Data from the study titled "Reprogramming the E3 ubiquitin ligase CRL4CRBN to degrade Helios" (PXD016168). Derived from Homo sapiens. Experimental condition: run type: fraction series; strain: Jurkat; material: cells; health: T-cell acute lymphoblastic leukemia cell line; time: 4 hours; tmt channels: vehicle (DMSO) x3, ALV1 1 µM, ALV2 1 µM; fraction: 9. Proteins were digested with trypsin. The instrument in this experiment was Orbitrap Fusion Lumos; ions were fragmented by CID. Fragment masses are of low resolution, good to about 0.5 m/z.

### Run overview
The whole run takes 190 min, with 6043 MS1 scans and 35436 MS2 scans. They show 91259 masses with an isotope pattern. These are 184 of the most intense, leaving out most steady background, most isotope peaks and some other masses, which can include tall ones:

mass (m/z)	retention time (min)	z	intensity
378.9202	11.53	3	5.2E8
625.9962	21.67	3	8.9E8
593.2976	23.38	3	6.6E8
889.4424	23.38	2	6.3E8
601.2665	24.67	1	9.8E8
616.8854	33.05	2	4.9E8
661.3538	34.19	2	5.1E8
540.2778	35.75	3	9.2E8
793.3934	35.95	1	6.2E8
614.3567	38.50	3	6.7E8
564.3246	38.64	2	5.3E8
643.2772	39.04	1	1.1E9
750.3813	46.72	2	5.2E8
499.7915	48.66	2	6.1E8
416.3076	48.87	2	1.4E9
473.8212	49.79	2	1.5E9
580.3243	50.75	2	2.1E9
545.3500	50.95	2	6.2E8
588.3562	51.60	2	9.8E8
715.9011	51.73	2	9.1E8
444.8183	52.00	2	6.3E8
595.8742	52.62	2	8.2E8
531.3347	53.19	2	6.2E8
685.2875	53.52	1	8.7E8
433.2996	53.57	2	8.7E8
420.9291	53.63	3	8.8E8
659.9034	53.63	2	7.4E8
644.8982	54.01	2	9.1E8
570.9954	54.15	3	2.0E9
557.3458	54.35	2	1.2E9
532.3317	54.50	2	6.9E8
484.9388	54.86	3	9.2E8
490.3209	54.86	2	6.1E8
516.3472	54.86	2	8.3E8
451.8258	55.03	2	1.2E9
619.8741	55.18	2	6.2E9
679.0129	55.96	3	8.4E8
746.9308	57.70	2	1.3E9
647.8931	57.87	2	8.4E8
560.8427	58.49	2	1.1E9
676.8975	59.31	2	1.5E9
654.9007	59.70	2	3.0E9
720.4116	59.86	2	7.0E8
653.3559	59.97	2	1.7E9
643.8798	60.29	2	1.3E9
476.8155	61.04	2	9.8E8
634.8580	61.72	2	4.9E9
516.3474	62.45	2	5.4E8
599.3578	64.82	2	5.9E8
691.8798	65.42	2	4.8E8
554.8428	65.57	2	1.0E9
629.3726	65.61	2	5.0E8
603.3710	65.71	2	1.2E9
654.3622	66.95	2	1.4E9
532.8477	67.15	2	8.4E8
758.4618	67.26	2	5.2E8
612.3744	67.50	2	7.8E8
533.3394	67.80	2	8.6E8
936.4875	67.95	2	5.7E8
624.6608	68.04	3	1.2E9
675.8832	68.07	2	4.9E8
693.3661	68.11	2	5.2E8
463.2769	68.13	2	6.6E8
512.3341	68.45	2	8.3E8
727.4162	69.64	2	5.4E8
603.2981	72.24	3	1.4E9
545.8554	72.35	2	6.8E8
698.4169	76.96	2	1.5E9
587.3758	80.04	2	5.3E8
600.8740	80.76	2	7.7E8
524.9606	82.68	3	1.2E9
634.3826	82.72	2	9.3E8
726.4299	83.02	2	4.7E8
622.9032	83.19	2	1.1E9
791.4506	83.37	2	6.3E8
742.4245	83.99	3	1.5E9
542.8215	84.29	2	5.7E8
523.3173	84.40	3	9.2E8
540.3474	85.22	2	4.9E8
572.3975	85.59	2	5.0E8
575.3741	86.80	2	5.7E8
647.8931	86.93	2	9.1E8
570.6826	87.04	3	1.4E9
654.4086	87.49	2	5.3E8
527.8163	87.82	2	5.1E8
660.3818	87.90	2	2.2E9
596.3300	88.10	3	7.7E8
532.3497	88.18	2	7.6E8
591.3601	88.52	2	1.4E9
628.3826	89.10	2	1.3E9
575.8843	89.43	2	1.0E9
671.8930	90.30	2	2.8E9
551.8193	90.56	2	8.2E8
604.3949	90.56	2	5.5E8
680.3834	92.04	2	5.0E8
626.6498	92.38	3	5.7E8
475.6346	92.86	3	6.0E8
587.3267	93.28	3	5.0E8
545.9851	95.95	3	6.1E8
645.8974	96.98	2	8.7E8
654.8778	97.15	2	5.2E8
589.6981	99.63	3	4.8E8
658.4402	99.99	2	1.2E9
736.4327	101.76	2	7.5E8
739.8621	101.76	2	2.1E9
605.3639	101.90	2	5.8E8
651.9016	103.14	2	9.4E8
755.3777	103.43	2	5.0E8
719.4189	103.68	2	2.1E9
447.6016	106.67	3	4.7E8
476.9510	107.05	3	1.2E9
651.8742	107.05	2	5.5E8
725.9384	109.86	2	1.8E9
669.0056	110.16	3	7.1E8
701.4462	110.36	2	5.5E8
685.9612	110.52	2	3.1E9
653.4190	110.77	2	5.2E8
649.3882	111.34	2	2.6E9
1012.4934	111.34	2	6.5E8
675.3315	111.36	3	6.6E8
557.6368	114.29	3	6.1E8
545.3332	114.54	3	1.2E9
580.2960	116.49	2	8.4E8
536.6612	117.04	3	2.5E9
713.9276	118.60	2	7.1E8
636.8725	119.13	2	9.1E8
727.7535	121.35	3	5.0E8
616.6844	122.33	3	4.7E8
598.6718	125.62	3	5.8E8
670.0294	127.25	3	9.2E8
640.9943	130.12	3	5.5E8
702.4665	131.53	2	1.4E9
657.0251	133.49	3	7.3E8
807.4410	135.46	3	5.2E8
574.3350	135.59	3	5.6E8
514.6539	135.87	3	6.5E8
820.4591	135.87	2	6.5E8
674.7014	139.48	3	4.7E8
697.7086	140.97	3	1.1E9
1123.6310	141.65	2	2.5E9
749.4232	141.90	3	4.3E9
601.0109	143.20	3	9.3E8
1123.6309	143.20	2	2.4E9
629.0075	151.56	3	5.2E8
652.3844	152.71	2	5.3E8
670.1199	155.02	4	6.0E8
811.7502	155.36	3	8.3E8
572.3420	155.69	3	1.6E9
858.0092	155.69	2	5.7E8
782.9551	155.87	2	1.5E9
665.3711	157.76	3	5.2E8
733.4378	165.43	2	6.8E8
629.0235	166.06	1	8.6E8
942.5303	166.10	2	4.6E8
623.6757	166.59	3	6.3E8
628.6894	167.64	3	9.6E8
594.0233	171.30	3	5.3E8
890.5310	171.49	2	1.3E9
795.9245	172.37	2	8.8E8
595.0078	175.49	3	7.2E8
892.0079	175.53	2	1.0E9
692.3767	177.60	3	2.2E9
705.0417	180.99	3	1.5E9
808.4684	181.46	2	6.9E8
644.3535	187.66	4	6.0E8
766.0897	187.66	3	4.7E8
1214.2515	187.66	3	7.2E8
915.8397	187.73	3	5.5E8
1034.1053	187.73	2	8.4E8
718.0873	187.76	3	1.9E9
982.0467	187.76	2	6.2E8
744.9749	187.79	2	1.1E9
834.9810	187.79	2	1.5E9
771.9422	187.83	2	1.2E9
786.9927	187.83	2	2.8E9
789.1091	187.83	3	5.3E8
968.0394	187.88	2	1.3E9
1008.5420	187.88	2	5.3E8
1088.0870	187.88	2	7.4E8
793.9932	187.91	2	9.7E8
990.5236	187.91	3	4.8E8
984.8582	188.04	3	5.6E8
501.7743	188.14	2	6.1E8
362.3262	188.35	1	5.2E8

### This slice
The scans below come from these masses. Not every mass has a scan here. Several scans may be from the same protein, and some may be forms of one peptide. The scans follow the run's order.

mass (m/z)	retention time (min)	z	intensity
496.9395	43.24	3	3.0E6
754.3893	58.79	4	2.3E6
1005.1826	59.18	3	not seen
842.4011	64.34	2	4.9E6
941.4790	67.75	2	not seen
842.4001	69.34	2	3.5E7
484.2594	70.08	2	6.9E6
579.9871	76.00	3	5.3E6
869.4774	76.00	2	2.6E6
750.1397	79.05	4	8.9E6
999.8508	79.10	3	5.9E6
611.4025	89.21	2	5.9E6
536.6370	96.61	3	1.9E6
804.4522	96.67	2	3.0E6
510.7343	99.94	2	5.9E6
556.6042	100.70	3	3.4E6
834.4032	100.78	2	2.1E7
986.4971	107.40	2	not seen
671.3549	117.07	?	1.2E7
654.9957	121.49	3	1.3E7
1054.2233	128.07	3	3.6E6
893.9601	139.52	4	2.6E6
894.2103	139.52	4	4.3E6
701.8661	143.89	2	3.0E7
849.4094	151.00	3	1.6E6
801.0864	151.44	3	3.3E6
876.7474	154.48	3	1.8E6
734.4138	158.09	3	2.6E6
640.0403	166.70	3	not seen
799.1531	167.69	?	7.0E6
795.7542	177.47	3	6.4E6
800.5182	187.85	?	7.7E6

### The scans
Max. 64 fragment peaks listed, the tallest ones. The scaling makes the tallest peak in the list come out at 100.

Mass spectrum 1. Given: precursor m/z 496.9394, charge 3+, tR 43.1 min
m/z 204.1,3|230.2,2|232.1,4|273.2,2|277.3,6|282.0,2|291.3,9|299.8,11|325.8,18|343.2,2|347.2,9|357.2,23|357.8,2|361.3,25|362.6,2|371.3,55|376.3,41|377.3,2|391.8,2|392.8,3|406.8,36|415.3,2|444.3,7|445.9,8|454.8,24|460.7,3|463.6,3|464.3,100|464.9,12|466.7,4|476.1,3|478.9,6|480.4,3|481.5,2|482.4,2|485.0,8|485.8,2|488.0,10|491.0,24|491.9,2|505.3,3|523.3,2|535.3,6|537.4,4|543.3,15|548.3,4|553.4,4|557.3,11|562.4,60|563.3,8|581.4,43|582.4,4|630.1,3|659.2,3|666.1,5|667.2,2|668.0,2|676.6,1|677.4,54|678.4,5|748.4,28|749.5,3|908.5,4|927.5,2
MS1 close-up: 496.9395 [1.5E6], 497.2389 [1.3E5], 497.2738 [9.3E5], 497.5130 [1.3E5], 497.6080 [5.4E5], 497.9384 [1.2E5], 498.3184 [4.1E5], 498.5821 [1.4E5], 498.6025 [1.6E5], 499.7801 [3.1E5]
Assignment: (tmt)-LTHC(cam)ADWK(tmt)
Estimated probability: 99%
Close rivals: none found
Protein: Tudor and KH domain-containing protein (TDRKH, Q9Y2W6)
Assigned peaks:
b6++	464.3
y2	562.4
b4++	371.3
y3	677.4
b3	581.4
y1	376.3
b5++	406.8
y4	748.4
precursor-H2O+++	491.0
y5++	454.8
b7++	557.3
b3++	291.3
b2	444.3
y3 isotope	678.4
b3 isotope	582.4
a3	553.4
y5	908.5
y4 isotope	749.5
y6++	523.3
b6	927.5
y1 isotope	377.3
b1	343.2

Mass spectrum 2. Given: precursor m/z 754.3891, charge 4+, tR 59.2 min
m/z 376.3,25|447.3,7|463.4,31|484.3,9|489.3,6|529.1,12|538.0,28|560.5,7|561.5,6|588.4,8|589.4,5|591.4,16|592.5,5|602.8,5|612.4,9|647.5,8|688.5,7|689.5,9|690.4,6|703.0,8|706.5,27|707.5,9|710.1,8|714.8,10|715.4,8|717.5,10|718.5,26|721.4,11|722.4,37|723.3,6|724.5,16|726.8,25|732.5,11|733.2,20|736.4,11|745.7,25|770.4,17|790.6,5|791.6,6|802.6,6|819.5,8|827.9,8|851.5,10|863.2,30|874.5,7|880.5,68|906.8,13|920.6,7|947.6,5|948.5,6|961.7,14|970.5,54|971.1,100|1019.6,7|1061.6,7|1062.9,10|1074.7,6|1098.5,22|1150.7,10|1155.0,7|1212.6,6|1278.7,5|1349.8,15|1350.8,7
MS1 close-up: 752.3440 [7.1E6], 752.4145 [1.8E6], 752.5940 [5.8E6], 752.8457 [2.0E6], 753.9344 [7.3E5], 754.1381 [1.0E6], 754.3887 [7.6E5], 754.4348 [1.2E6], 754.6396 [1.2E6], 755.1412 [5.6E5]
Assignment: (tmt)-ASM(ox)QLEETGVHAPGASQPSALDQSK(tmt) via the M+1 peak
Estimated probability: 65%
Close rivals: (tmt)-ASM(ox)Q(deam)LEETGVHAPGASQPSALDQSK(tmt) 25%; (tmt)-ASM(ox)QLEETGVHAPGASQ(deam)PSALDQSK(tmt) 10%
Either deamidation, or the instrument picked a heavier isotope.
Protein: Ankyrin repeat and SAM domain-containing protein 1A (ANKS1A, Q92625)
Assigned peaks under the best match:
b17++	970.5
y2	463.4
b15++	863.2
y8++	538.0
y4	706.5
y1	376.3
y3	591.4
b17-H2O++	961.7
b16++	906.8
b19++	1062.9
b11++	714.8
y4-NH3	689.5
y4 isotope	707.5
y5	819.5
b21++	1155.0
y4-H2O	688.5
y7++	489.3
y8	1074.7
y3 isotope	592.5

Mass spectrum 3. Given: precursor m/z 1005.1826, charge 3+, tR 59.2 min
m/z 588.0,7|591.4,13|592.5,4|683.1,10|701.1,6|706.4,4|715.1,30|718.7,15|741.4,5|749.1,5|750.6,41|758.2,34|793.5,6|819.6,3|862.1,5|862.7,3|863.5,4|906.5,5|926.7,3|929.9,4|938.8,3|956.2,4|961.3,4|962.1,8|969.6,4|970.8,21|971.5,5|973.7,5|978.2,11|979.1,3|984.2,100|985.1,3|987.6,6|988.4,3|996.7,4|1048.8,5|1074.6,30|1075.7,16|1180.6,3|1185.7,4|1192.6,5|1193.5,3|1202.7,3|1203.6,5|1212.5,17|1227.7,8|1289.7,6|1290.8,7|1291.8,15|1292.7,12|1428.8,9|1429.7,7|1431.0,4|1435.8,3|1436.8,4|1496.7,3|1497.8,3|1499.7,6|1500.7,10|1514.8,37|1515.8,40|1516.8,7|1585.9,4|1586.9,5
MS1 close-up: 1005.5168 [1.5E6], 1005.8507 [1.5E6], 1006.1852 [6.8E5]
Assignment: (tmt)-ASM(ox)QLEETGVHAPGASQPSALDQSK(tmt)
Estimated probability: 90%
Close rivals: none found
Protein: Ankyrin repeat and SAM domain-containing protein 1A (ANKS1A, Q92625)
Assigned peaks:
b12++	750.6
y13 isotope	1515.8
y13	1514.8
y13++	758.2
b11++	715.1
y8	1074.6
b17++	970.8
b22++	1212.5
y8 isotope	1075.7
b10	1291.8
y3	591.4
b10 isotope	1292.7
b11	1428.8
b11 isotope	1429.7
y10	1289.7
y14++	793.5
b12	1499.7
y15++	862.1
b16++	906.5
b9	1192.6
y14	1585.9
y9-NH3	1185.7
y3 isotope	592.5
y4	706.4
y13-NH3	1497.8
y9	1202.7
y5	819.6
b9 isotope	1193.5

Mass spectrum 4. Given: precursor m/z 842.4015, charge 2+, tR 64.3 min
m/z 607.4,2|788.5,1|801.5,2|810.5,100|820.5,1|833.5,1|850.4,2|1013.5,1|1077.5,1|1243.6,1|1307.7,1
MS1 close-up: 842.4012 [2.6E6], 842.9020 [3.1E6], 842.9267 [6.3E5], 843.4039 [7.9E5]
Assignment: (tmt)-FTEYSM(ox)TSSVMR
Estimated probability: 35%
Close rivals: (tmt)-FTEYSMTSSVM(ox)R 25%
The peaks do not settle the modification site.
Protein: Protein LTV1 homolog (LTV1, Q96GA3), if the peptide is right
Assigned peaks under the best match:
y7-NH3	810.5
b3	607.4

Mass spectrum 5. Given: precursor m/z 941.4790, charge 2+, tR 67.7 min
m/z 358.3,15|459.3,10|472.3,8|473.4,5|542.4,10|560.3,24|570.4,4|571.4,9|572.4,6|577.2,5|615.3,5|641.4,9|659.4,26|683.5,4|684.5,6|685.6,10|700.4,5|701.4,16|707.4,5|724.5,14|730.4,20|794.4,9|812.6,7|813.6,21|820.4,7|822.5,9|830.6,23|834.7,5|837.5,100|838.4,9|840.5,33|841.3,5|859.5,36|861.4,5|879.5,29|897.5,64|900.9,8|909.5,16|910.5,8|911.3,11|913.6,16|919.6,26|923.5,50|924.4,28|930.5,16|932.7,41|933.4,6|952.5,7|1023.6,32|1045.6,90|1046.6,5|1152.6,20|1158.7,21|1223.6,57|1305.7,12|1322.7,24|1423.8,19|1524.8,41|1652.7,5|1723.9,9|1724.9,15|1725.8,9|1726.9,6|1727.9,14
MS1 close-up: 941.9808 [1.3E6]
Assignment: (tmt)-QTTVAEADIFNNSSR
Estimated probability: 99%
Close rivals: none found
Protein: SMC5-SMC6 complex localization factor protein 2 (SLF2, Q8IX21)
Assigned peaks:
y7	837.5
b8	1045.6
y11	1223.6
precursor-H2O++	932.7
y14	1524.8
b6	859.5
y9	1023.6
b4	659.4
y12	1322.7
b3 or y5-NH3	560.3
b9	1158.7
y10	1152.6
b5	730.4
y13	1423.8
b7-NH3	913.6
b7	930.5
b1	358.3
y6	724.5
b10	1305.7
b3-H2O	542.4
b2	459.3
y7 isotope	838.4
b4-H2O	641.4
y8	952.5
y7-NH3	820.4
y5	577.2
b8 isotope	1046.6
y6-NH3	707.4

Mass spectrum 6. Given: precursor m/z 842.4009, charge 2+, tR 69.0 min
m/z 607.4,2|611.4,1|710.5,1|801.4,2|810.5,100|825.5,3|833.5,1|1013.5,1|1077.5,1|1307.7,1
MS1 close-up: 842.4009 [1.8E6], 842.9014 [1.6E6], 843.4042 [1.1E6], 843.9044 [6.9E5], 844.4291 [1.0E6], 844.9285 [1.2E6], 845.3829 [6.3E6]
Assignment: (tmt)-FTEYSM(ox)TSSVMR
Estimated probability: 35%
Close rivals: (tmt)-FTEYSMTSSVM(ox)R 25%
The peaks do not settle the modification site.
Protein: Protein LTV1 homolog (LTV1, Q96GA3), if the peptide is right
Assigned peaks under the best match:
y7-NH3	810.5
b3	607.4

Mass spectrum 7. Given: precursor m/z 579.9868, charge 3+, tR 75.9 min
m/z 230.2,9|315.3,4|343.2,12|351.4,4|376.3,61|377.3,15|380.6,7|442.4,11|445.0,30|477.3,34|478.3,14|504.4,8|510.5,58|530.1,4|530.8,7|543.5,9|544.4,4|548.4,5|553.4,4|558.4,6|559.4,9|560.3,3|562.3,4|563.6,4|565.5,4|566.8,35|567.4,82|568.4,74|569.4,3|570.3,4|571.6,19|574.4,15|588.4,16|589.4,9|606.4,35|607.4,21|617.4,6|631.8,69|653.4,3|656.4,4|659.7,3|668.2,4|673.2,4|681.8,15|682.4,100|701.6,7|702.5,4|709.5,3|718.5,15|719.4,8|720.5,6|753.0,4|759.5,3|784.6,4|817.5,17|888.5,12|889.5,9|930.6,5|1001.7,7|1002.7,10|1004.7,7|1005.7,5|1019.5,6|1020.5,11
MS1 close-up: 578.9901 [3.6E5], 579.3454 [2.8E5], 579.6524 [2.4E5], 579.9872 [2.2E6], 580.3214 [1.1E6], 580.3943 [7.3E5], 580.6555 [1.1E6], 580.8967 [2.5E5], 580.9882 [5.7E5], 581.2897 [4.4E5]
Assignment: (tmt)-ATGASAAEMIETK(tmt)
Estimated probability: 99%
Close rivals: none found
Protein: Ankyrin repeat and SAM domain-containing protein 1A (ANKS1A, Q92625)
Assigned peaks:
b11++	631.8
y1	376.3
b9++	510.5
b10++	566.8
y3	606.4
y2	477.3
b8++	445.0
y3-H2O	588.4
precursor-H2O+++	574.4
y1 isotope	377.3
b12++	681.8
y2 isotope	478.3
b8	888.5
b8 isotope	889.5
b5	617.4
b9	1019.5
b7	759.5

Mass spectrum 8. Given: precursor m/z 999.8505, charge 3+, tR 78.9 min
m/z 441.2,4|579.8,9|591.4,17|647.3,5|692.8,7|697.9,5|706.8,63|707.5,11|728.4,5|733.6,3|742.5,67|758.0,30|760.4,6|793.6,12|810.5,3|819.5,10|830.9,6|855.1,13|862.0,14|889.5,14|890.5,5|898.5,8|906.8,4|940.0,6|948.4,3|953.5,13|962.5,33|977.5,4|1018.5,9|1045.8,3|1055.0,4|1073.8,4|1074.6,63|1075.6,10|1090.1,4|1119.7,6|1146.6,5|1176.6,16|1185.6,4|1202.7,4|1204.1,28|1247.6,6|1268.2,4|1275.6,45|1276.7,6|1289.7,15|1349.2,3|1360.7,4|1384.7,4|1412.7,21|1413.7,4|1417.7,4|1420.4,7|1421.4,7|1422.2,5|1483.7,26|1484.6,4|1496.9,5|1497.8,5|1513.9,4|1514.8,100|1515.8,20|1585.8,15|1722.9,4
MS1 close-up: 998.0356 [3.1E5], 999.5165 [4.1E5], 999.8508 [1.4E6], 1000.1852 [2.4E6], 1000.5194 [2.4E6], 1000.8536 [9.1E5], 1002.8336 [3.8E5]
Against scan 3, this peptide measures about 16.00 Da lighter. Shared peaks include scan 3's y8, y9, y10, y13, y13++, y14, y14++ and y15++. Moved by the same mass, divided by the ion's charge: scan 3's b9 to 1176.6, b10 to 1275.6, b11 to 1412.7, b11++ to 706.8, b12 to 1483.7.
Assignment: (tmt)-ASMQLEETGVHAPGASQPSALDQSK(tmt)
Estimated probability: 99%
Close rivals: none found
Protein: Ankyrin repeat and SAM domain-containing protein 1A (ANKS1A, Q92625)
Assigned peaks:
y13	1514.8
b12++	742.5
y8	1074.6
b11++	706.8
b10	1275.6
b17++	962.5
y13++	758.0
b22++	1204.1
b12	1483.7
b11	1412.7
y13 isotope	1515.8
y3	591.4
b9	1176.6
y14	1585.8
y10	1289.7
b6	889.5
y15++	862.0
b15++	855.1
b17-H2O++	953.5
y14++	793.6
y8 isotope	1075.6
y5	819.5
b7	1018.5
b16++	898.5
b5	760.4
a10	1247.6
y17++	940.0
b10 isotope	1276.7
y13-NH3	1497.8
b4	647.3
y13-H2O	1496.9
b21++	1146.6
a11	1384.7
b12 isotope	1484.6
y9	1202.7
b11 isotope	1413.7
y15	1722.9
y9-NH3	1185.6
b20++	1090.1
b23++	1268.2
y12	1417.7
y11	1360.7
y7	977.5
b14-H2O++	810.5
y24++	1349.2

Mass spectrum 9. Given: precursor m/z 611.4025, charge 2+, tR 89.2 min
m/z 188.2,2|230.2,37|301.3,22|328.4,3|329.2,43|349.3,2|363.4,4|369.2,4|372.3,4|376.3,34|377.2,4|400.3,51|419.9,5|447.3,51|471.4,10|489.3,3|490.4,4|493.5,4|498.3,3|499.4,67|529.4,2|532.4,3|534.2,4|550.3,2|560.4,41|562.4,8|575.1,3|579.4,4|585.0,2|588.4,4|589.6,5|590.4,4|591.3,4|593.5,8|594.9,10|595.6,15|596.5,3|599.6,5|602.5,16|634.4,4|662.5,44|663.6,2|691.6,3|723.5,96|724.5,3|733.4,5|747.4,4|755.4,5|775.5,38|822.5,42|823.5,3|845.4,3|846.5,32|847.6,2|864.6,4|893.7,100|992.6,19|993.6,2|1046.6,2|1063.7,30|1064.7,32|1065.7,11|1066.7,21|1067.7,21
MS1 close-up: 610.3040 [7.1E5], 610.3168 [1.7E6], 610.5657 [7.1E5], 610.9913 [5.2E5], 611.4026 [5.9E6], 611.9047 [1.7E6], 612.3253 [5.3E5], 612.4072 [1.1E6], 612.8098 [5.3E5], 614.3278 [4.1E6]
Assignment: (tmt)-VAVYIAK(tmt)
Estimated probability: 99%
Close rivals: none found
Protein: Interferon-induced helicase C domain-containing protein 1 (IFIH1, Q9BYX4)
Assigned peaks:
y6	893.7
y4	723.5
b3	499.4
y2	447.3
b2	400.3
b4	662.5
b1	329.2
y5	822.5
y3	560.4
b5	775.5
y1	376.3
b6	846.5
a1	301.3
precursor-H2O++	602.5
a3	471.4
a2	372.3
y1 isotope	377.2
a4	634.4
y4 isotope	724.5
y5 isotope	823.5
b4 isotope	663.6
b6 isotope	847.6

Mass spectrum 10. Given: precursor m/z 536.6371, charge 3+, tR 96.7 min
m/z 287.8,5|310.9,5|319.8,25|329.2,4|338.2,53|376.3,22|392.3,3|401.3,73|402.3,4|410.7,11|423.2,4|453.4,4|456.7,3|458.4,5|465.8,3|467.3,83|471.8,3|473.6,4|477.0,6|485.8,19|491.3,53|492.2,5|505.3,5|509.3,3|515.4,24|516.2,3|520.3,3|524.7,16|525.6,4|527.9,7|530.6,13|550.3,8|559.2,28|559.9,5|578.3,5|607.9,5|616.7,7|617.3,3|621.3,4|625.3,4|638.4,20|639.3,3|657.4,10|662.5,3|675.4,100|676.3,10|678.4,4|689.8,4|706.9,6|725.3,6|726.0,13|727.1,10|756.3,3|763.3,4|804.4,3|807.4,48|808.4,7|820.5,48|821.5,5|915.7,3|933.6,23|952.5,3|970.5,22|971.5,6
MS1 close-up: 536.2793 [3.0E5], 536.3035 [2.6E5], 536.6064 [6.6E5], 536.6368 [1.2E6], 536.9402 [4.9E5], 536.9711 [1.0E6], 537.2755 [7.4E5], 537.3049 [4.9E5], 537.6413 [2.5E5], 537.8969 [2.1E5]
Assignment: (tmt)-VGYLTGLPTTNSR
Estimated probability: 99%
Close rivals: none found
Protein: Ankyrin repeat and SAM domain-containing protein 1A (ANKS1A, Q92625)
Assigned peaks:
y6	675.4
b7++	467.3
y6++	338.2
b6	820.5
b7	933.6
y3	376.3
b6++	410.7
y6-H2O	657.4
y6 isotope	676.3
y5	578.3
b6 isotope	821.5
b1	329.2
y8++	423.2
b4	662.5

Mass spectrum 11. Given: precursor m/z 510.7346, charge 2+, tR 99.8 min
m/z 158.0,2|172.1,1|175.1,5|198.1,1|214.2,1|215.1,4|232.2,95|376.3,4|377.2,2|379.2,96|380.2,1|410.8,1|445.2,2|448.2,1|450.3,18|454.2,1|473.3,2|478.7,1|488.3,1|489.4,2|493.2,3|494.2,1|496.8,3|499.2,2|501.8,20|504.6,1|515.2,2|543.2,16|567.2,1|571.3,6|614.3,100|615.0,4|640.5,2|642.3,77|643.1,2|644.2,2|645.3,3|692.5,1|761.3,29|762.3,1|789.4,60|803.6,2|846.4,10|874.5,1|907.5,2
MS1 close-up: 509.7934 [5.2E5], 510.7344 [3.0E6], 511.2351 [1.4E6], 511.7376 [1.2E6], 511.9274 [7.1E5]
Assignment: no reliable match

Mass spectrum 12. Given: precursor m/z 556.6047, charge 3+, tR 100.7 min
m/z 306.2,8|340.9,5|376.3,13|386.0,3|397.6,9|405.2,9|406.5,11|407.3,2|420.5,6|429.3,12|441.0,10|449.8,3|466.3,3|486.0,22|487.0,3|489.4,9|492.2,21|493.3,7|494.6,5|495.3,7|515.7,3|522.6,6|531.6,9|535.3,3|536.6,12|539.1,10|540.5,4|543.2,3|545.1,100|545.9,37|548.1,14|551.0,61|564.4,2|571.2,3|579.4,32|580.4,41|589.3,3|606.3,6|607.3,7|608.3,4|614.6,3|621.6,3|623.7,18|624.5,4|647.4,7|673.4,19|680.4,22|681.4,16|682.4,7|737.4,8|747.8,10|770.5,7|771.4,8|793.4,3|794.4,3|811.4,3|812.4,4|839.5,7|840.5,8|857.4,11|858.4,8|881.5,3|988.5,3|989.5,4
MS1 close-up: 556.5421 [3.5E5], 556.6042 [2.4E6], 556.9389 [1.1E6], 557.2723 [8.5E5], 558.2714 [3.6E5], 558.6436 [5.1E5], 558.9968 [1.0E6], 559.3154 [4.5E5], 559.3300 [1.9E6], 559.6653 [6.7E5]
Assignment: (tmt)-FTEYSMTSSVMR
Estimated probability: 99%
Close rivals: none found
Protein: Protein LTV1 homolog (LTV1, Q96GA3)
Assigned peaks:
b7++	545.1
y5 or a3	579.4
y6	680.4
y4	492.2
b7-H2O++	536.6
b5++	429.3
b5	857.4
y7++	406.5
b11++	747.8
y3	405.2
y9++	531.6
y2	306.2
b4	770.5
b5-H2O	839.5
b3	607.3
y4 isotope	493.3
y6++	340.9
y7	811.4
b6	988.5
y7-H2O	793.4
y8++	449.8

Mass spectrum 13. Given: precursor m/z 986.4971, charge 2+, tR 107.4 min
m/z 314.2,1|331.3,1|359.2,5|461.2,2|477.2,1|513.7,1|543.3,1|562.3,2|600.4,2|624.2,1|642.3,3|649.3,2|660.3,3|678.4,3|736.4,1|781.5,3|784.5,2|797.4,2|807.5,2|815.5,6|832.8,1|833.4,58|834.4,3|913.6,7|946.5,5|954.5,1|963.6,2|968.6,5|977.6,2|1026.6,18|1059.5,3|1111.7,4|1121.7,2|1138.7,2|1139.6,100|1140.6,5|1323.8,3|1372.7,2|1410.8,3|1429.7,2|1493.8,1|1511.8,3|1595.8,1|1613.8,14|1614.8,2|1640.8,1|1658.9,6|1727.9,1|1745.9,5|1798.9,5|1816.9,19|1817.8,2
Assignment: (tmt)-EPSGPSELIPSSTFSAH
Estimated probability: 99%
Close rivals: none found
Protein: Protein LTV1 homolog (LTV1, Q96GA3)
Assigned peaks:
b9	1139.6
y8	833.4
b16	1816.9
b8	1026.6
y16	1613.8
b7	913.6
y8-H2O	815.5
b14	1658.9
b15	1745.9
b9 isotope	1140.6
b1	359.2
y9	946.5
b16-H2O	1798.9
a9	1111.7
y8 isotope	834.4
b11	1323.8
b13	1511.8
y10	1059.5
b12	1410.8
precursor-H2O++	977.6
b16 isotope	1817.8
y6	649.3
b4	600.4
y16 isotope	1614.8
y4	461.2
y5	562.3
b3	543.3
y7	736.4
y16-H2O	1595.8
a1	331.3
y3	314.2
b13-H2O	1493.8
b15-H2O	1727.9

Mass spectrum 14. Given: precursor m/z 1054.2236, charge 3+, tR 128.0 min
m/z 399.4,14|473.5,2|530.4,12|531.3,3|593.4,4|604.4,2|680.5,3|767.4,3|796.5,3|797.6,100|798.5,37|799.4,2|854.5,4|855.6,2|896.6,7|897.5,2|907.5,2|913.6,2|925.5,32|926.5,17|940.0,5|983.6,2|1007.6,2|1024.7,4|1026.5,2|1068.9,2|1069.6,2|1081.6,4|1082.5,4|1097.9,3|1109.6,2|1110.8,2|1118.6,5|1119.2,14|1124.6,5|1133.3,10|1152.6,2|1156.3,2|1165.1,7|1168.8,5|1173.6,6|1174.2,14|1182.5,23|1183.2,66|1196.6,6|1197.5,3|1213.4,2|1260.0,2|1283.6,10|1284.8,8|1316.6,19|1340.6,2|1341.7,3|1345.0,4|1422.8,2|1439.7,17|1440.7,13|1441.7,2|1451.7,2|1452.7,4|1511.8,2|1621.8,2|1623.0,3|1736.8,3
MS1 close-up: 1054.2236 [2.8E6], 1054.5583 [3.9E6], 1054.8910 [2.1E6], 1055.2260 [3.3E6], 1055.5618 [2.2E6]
Assignment: (tmt)-SYLSSSAPSSSPAGLDGSQQGAVPGLGPK(tmt)
Estimated probability: 99%
Close rivals: none found
Protein: LIM domain-containing protein 1 (LIMD1, Q9UGP4)
Assigned peaks:
y6	797.6
y6 isotope	798.5
b7	925.5
b23++	1182.5
b26++	1316.6
b7 isotope	926.5
y6++	399.4
y3	530.4
b22++	1133.3
b11	1283.6
y7	896.6
b10	1196.6
y22++	1118.6
b3	593.4
y9	1024.7
a9	1081.6
b6	854.5
b10 isotope	1197.5
b4	680.5
b16	1736.8
b5	767.4
y3 isotope	531.3
y2	473.5
b9	1109.6
b15	1621.8

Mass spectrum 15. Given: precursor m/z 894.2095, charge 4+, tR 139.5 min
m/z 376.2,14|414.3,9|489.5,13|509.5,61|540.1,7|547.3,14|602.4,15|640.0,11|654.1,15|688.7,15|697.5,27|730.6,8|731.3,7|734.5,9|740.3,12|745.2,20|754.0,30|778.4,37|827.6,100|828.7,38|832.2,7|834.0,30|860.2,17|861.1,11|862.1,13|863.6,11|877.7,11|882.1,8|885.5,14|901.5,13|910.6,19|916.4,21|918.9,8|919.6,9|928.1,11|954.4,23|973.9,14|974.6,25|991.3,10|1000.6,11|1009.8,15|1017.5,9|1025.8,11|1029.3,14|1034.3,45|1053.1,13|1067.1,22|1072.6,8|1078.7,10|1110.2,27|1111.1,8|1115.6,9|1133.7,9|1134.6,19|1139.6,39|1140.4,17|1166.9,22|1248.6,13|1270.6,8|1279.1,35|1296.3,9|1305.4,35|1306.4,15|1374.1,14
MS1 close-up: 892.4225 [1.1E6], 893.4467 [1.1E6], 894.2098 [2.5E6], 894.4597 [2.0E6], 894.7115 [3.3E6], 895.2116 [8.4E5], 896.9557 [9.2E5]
Assignment: (tmt)-EK(tmt)WDC(cam)ESIC(cam)STYSNLYNHPQLIK(tmt) via the M+1 peak
Estimated probability: 98%
Close rivals: none found
Protein: Protein LTV1 homolog (LTV1, Q96GA3)
Assigned peaks:
y5	827.6
b4++	509.5
y15++	1034.3
y5 isotope	828.7
y11++	778.4
y19++	1279.1
b17++	1305.4
b9++	834.0
b8++	754.0
b14++	1110.2
b7++	697.5
y14++	954.4
b15++	1166.9
b18+++	916.4
y13++	910.6
y12++	860.2
b6++	654.1
b12++	1009.8
y3	602.4
b18++	1374.1
y1	376.2
y2	489.5
b13++	1053.1
b16++	1248.6
b10++	877.7
b12-H2O++ or b4-NH3	1000.6
b11++	928.1
y7	1078.7
b20+++	991.3
b17-H2O++	1296.3
b4	1017.5
y5++	414.3
y4	730.6
y22+++	1072.6
y7++	540.1

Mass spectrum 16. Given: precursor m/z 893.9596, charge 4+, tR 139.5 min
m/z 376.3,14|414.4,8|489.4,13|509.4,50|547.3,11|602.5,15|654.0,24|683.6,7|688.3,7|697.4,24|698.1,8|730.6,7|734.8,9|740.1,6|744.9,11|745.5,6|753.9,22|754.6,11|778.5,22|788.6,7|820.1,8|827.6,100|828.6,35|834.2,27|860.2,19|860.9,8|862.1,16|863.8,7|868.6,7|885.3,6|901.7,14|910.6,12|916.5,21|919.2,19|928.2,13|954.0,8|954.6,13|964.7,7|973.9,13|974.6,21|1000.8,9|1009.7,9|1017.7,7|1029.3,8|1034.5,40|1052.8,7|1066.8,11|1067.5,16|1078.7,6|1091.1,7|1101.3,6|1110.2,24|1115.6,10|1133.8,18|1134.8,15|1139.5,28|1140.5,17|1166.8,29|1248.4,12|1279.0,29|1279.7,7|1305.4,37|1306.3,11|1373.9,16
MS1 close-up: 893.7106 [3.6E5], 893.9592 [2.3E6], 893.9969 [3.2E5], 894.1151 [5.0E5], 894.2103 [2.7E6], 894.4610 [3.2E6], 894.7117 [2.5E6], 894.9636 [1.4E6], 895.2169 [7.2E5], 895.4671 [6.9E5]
Assignment: (tmt)-EK(tmt)WDC(cam)ESIC(cam)STYSNLYNHPQLIK(tmt)
Estimated probability: 99%
Close rivals: none found
Protein: Protein LTV1 homolog (LTV1, Q96GA3)
Assigned peaks:
y5	827.6
b4++	509.4
y15++	1034.5
b17++	1305.4
y5 isotope	828.6
b15++	1166.8
y19++	1279.0
b9++	834.2
b6++	654.0
b14++	1110.2
b7++	697.4
y11++	778.5
b8++	753.9
y12++	860.2
b18++	1373.9
y3	602.5
y1	376.3
y13-H2O++	901.7
y2	489.4
b11++	928.2
b16++	1248.4
y13++	910.6
b12++	1009.7
y14++	954.0
y5++	414.4
y4	730.6
y6	964.7
b4	1017.7
b13++	1052.8
y7	1078.7

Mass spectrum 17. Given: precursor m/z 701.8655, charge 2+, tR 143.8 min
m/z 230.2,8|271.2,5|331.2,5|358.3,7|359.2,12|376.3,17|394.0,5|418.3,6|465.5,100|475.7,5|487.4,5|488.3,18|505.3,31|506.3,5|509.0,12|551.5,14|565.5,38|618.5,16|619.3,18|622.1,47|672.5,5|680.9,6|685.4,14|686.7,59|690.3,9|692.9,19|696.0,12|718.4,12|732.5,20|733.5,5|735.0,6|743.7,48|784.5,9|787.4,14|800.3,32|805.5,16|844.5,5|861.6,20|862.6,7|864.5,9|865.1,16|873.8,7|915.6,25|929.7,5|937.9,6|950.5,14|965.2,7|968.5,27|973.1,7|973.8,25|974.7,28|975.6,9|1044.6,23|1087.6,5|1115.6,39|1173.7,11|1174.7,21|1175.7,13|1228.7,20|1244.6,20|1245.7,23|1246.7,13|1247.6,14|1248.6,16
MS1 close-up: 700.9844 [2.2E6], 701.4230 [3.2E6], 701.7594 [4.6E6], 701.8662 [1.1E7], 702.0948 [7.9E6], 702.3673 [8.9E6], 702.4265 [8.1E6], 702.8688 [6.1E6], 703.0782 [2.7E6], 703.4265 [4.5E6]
Assignment: (tmt)-EEMVSYFLR
Estimated probability: 99%
Close rivals: none found
Protein: RAS guanyl-releasing protein 2 (RASGRP2, Q7LDG7)
Assigned peaks:
b7	1115.6
b6	968.5
y7	915.6
y8	1044.6
b8	1228.7
precursor-H2O++	692.9
b3	619.3
b2	488.3
b5	805.5
y5	685.4
b5-H2O	787.4
b6-H2O	950.5
b1	359.2
b4	718.4
y6	784.5
y3-NH3	418.3
a1	331.2
a7	1087.6
y2-NH3	271.2

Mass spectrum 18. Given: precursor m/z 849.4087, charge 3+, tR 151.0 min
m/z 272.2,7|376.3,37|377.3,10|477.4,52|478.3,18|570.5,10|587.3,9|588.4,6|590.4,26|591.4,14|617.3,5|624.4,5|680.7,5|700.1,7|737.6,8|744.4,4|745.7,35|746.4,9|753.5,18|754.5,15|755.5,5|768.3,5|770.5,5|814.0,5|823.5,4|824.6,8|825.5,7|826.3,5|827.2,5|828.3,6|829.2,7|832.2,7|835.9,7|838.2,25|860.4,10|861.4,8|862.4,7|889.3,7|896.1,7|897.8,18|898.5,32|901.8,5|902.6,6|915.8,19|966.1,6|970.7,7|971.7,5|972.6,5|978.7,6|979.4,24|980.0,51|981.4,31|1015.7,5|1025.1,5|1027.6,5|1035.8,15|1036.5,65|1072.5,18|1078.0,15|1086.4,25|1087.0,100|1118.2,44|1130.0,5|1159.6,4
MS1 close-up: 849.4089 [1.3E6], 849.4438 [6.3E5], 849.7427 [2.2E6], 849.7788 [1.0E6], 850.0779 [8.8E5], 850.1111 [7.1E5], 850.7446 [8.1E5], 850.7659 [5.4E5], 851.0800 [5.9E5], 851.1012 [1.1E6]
Assignment: NISC(cam)AAQDPEDLC(cam)TFAYITK(tmt)
Estimated probability: 99%
Close rivals: none found
Protein: Ankyrin repeat and SAM domain-containing protein 1A (ANKS1A, Q92625)
Assigned peaks:
y16++	1036.5
y2	477.4
y1	376.3
y3	590.4
b10 or b19++	1086.4
b17++	979.4
y4	753.5
b16++	897.8
y2 isotope	478.3
b18++	1035.8
y1 isotope	377.3
b8	860.4
y5	824.6
b6	617.3

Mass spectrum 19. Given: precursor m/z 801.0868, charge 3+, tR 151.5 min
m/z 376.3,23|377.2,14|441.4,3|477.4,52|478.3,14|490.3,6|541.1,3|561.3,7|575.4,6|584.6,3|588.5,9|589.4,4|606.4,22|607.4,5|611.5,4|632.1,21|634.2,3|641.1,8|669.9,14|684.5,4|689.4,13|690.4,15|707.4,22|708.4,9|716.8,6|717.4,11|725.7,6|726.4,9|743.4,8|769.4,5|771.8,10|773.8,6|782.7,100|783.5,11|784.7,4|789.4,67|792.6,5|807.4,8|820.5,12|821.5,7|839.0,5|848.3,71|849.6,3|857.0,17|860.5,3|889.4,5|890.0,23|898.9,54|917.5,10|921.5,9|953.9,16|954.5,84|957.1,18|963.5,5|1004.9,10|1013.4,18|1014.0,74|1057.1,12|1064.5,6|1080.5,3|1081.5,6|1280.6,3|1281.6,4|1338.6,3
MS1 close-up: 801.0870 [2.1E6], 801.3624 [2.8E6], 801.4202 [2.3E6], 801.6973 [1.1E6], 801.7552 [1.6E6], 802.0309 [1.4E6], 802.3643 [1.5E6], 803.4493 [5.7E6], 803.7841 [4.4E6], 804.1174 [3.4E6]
Assignment: (tmt)-DM(ox)ATETDASLSTLLTETK(tmt)
Estimated probability: 90%
Close rivals: none found
Protein: Tudor and KH domain-containing protein (TDRKH, Q9Y2W6)
Assigned peaks:
b14++	848.3
b15++	898.9
y2	477.4
y1	376.3
y4	707.4
y3	606.4
b10-H2O++	632.1
b17++	1013.4
b16-H2O++	953.9
y4-NH3	690.4
y2 isotope	478.3
y4-H2O	689.4
y5	820.5
y4 isotope	708.4
b10++	641.1
y5 isotope	821.5
y8++	561.3
b9-H2O++	575.4
b14-H2O++	839.0
y3 isotope	607.4
b11++	684.5
b10	1280.6
b8	1080.5
y14-H2O++	860.5

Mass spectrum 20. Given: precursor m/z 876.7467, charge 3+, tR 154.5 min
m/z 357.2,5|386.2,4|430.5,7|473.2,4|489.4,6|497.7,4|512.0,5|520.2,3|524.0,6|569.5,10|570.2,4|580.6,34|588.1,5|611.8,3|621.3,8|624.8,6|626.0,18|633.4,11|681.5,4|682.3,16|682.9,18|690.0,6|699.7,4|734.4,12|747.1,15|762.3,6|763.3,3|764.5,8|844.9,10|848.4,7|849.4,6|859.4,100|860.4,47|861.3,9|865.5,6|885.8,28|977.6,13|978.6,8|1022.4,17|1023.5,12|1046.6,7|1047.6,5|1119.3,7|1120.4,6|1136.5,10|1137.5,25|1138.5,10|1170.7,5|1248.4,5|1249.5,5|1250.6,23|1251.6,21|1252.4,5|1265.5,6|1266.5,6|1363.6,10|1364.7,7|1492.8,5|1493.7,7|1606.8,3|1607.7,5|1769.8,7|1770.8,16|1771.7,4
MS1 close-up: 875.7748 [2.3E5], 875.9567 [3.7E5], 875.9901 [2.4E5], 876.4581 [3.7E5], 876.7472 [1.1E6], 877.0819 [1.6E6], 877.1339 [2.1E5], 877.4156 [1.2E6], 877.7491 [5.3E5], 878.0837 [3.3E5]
Assignment: (tmt)-YLDINEC(cam)ILENYPEC(cam)SNPR
Estimated probability: 99%
Close rivals: none found
Protein: Uronyl 2-sulfotransferase (UST, Q9Y2C2)
Assigned peaks:
y7	859.4
y7 isotope	860.4
b12++	885.8
b7	1137.5
b8	1250.6
b8 isotope	1251.6
b8++	626.0
y8	1022.4
b9++	682.3
b10++	747.1
b6	977.6
b4	734.4
y8 isotope	1023.5
y5 or y10++	633.4
b9	1363.6
b7 isotope	1138.5
y9	1136.5
b7++	569.5
b6 isotope	978.6
b3	621.3
b9 isotope	1364.7
b5	848.4
b12	1769.8
y11++	690.0
y10	1265.5
y6	762.3
y10 isotope	1266.5
b10	1492.8
y8++	512.0
y3	386.2
y4	473.2
b11	1606.8
y6 isotope	763.3

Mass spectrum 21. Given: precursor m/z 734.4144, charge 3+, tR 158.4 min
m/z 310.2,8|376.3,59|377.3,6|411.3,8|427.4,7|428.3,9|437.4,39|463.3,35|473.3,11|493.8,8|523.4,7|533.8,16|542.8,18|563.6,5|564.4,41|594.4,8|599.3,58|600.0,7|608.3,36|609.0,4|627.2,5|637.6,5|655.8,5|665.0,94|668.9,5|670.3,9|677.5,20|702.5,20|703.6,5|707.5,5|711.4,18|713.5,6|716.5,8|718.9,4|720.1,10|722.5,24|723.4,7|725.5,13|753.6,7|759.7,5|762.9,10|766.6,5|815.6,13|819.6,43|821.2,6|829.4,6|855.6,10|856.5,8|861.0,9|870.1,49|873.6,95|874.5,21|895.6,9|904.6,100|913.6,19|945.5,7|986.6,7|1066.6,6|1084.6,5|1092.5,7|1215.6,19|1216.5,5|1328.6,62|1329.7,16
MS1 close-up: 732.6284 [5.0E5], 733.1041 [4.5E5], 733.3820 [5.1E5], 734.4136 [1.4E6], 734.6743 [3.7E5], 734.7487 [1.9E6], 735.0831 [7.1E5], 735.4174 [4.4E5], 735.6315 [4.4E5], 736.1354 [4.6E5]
Assignment: (tmt)-IPNGENETMIPVLTSK(tmt)
Estimated probability: 90%
Close rivals: none found
Protein: Calcium-transporting ATPase type 2C member 1 (ATP2C1, P98194)
Assigned peaks:
b15-H2O++	904.6
y6	873.6
b10++	665.0
b10	1328.6
y1	376.3
b9-H2O++	599.3
b14++	870.1
b13++	819.6
y3	564.4
y6++	437.4
b9++	608.3
y2	463.3
y11-H2O++ or b5-H2O	722.5
y6 isotope	874.5
y4	677.5
b9	1215.6
b15++	913.6
b8++	542.8
b8-H2O++	533.8
b10 isotope	1329.7
y13-H2O++	815.6
y6-H2O	855.6
b12++	762.9
b14-H2O++	861.0
y7++	493.8
b4-NH3	594.4
y7	986.6
b11++	713.5
b8-H2O	1066.6
y1 isotope	377.3
b8	1084.6
b10-H2O++	655.8
b9 isotope	1216.5

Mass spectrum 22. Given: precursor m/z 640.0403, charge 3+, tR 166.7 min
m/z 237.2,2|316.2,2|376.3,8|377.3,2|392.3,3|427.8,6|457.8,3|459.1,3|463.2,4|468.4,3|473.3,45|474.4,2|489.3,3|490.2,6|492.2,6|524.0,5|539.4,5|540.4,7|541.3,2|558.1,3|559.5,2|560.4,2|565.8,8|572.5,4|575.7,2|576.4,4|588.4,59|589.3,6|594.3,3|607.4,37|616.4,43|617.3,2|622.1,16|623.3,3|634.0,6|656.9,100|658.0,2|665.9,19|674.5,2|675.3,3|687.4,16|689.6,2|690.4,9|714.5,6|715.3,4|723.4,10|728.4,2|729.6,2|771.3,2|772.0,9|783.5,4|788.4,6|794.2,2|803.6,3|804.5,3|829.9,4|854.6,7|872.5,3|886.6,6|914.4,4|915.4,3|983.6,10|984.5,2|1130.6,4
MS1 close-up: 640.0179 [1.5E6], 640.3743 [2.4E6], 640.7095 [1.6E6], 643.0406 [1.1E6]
Assignment: (tmt)-IVNNLAEFTVDPK(tmt)
Estimated probability: 99%
Close rivals: none found
Protein: Filamin-B (FLNB, O75369)
Assigned peaks:
b10-H2O++	656.9
y3	588.4
y2	473.3
b9++	616.4
b9-H2O++	607.4
b10++	665.9
y4	687.4
b11++	723.4
b7	983.6
b12++	772.0
y1	376.3
b8++	565.8
b6	854.6
b6++	427.8
y3 isotope	589.3
b3-NH3	539.4
b8	1130.6
b5	783.5
y6++	468.4
y2 isotope	474.4
b7 isotope	984.5
y1 isotope	377.3

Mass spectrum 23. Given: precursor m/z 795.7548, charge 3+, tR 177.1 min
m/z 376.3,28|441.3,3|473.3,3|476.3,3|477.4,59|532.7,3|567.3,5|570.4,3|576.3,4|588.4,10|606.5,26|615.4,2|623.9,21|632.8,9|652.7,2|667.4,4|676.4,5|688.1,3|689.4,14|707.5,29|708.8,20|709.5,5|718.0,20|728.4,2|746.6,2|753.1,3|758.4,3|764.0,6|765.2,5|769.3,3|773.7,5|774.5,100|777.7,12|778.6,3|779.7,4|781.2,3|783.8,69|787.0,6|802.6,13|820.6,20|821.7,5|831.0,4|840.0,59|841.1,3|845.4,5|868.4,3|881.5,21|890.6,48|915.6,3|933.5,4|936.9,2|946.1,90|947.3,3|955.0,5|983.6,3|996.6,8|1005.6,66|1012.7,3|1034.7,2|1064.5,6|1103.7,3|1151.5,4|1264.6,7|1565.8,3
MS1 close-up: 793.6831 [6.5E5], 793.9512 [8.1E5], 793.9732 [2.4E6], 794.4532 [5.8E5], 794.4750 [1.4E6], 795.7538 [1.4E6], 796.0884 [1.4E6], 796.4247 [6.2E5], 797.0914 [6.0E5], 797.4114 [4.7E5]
Against scan 19, the neutral mass is about 16.00 Da lighter. Recurring here: that scan's y1, y2, y3, y4 and y5. Moved by the same mass, divided by the ion's charge: that scan's b8 to 1064.5, b10 to 1264.6, b10++ to 632.8, b11++ to 676.4, b14++ to 840.0.
Assignment: (tmt)-DMATETDASLSTLLTETK(tmt)
Estimated probability: 99%
Close rivals: none found
Protein: Tudor and KH domain-containing protein (TDRKH, Q9Y2W6)
Assigned peaks:
b13-H2O++	774.5
b16-H2O++	946.1
b13++	783.8
b17++	1005.6
y2	477.4
b14++	840.0
b15++	890.6
y4	707.5
y1	376.3
y3	606.5
b15-H2O++	881.5
b10-H2O++	623.9
y5	820.6
b12-H2O++	718.0
y4-H2O	689.4
y5-H2O	802.6
y3-H2O	588.4
b10++	632.8
b17-H2O++	996.6
b10	1264.6
b8	1064.5
b11++	676.4
y5 isotope	821.7
b16++	955.0
b9-H2O++	567.3
y6	933.5
b9	1151.5
b9++	576.3
b11-H2O++	667.4
b14-H2O++	831.0
b13	1565.8
b2	476.3
y6-H2O	915.6
y8-H2O	1103.7
y7	1034.7

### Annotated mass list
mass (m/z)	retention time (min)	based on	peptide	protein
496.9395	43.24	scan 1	(tmt)-LTHC(cam)ADWK(tmt)	TDRKH
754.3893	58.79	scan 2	(tmt)-ASM(ox)QLEETGVHAPGASQPSALDQSK(tmt) via the M+1 peak (uncertain)	ANKS1A
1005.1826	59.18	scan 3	(tmt)-ASM(ox)QLEETGVHAPGASQPSALDQSK(tmt)	ANKS1A
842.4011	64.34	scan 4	(tmt)-FTEYSM(ox)TSSVMR (only a guess)	LTV1, if the peptide is right
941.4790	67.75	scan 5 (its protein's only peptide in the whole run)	(tmt)-QTTVAEADIFNNSSR	SLF2 (rests on one peptide)
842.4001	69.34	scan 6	(tmt)-FTEYSM(ox)TSSVMR (only a guess)	LTV1, if the peptide is right
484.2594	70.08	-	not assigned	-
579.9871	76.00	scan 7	(tmt)-ATGASAAEMIETK(tmt)	ANKS1A
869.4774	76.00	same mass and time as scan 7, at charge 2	(tmt)-ATGASAAEMIETK(tmt)	ANKS1A
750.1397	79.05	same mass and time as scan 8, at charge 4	(tmt)-ASMQLEETGVHAPGASQPSALDQSK(tmt)	ANKS1A
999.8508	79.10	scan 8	(tmt)-ASMQLEETGVHAPGASQPSALDQSK(tmt)	ANKS1A
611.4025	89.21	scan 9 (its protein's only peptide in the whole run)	(tmt)-VAVYIAK(tmt)	IFIH1 (rests on one peptide)
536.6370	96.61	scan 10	(tmt)-VGYLTGLPTTNSR	ANKS1A
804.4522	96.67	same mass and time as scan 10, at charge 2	(tmt)-VGYLTGLPTTNSR	ANKS1A
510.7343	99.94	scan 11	not assigned	-
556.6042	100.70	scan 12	(tmt)-FTEYSMTSSVMR	LTV1
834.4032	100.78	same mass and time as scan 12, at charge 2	(tmt)-FTEYSMTSSVMR	LTV1
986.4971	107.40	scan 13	(tmt)-EPSGPSELIPSSTFSAH	LTV1
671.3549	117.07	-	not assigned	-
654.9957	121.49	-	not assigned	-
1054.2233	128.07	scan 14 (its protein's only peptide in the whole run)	(tmt)-SYLSSSAPSSSPAGLDGSQQGAVPGLGPK(tmt)	LIMD1 (rests on one peptide)
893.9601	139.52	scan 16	(tmt)-EK(tmt)WDC(cam)ESIC(cam)STYSNLYNHPQLIK(tmt)	LTV1
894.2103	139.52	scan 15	(tmt)-EK(tmt)WDC(cam)ESIC(cam)STYSNLYNHPQLIK(tmt) via the M+1 peak	LTV1
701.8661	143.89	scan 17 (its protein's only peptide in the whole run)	(tmt)-EEMVSYFLR	RASGRP2 (rests on one peptide)
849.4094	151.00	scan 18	NISC(cam)AAQDPEDLC(cam)TFAYITK(tmt)	ANKS1A
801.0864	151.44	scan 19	(tmt)-DM(ox)ATETDASLSTLLTETK(tmt)	TDRKH
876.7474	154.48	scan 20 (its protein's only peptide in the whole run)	(tmt)-YLDINEC(cam)ILENYPEC(cam)SNPR	UST (rests on one peptide)
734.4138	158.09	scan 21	(tmt)-IPNGENETMIPVLTSK(tmt)	ATP2C1
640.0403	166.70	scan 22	(tmt)-IVNNLAEFTVDPK(tmt)	FLNB
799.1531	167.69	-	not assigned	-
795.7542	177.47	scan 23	(tmt)-DMATETDASLSTLLTETK(tmt)	TDRKH
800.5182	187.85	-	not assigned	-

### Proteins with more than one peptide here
- Scans 1, 19 and 23: 2 peptides of Tudor and KH domain-containing protein (TDRKH, Q9Y2W6). These scans cover residues 442-449 and 511-528 of its 561 residues.
- Scans 2, 3, 7, 8, 10 and 18: 4 peptides of Ankyrin repeat and SAM domain-containing protein 1A (ANKS1A, Q92625). These scans cover residues 540-564, 566-578, 1008-1027 and 1073-1085 of its 1134 residues.
- Scans 12, 13, 15 and 16: 3 peptides of Protein LTV1 homolog (LTV1, Q96GA3). These scans cover residues 74-90, 240-251 and 346-368 of its 475 residues. Scans 4 and 6 may belong here too.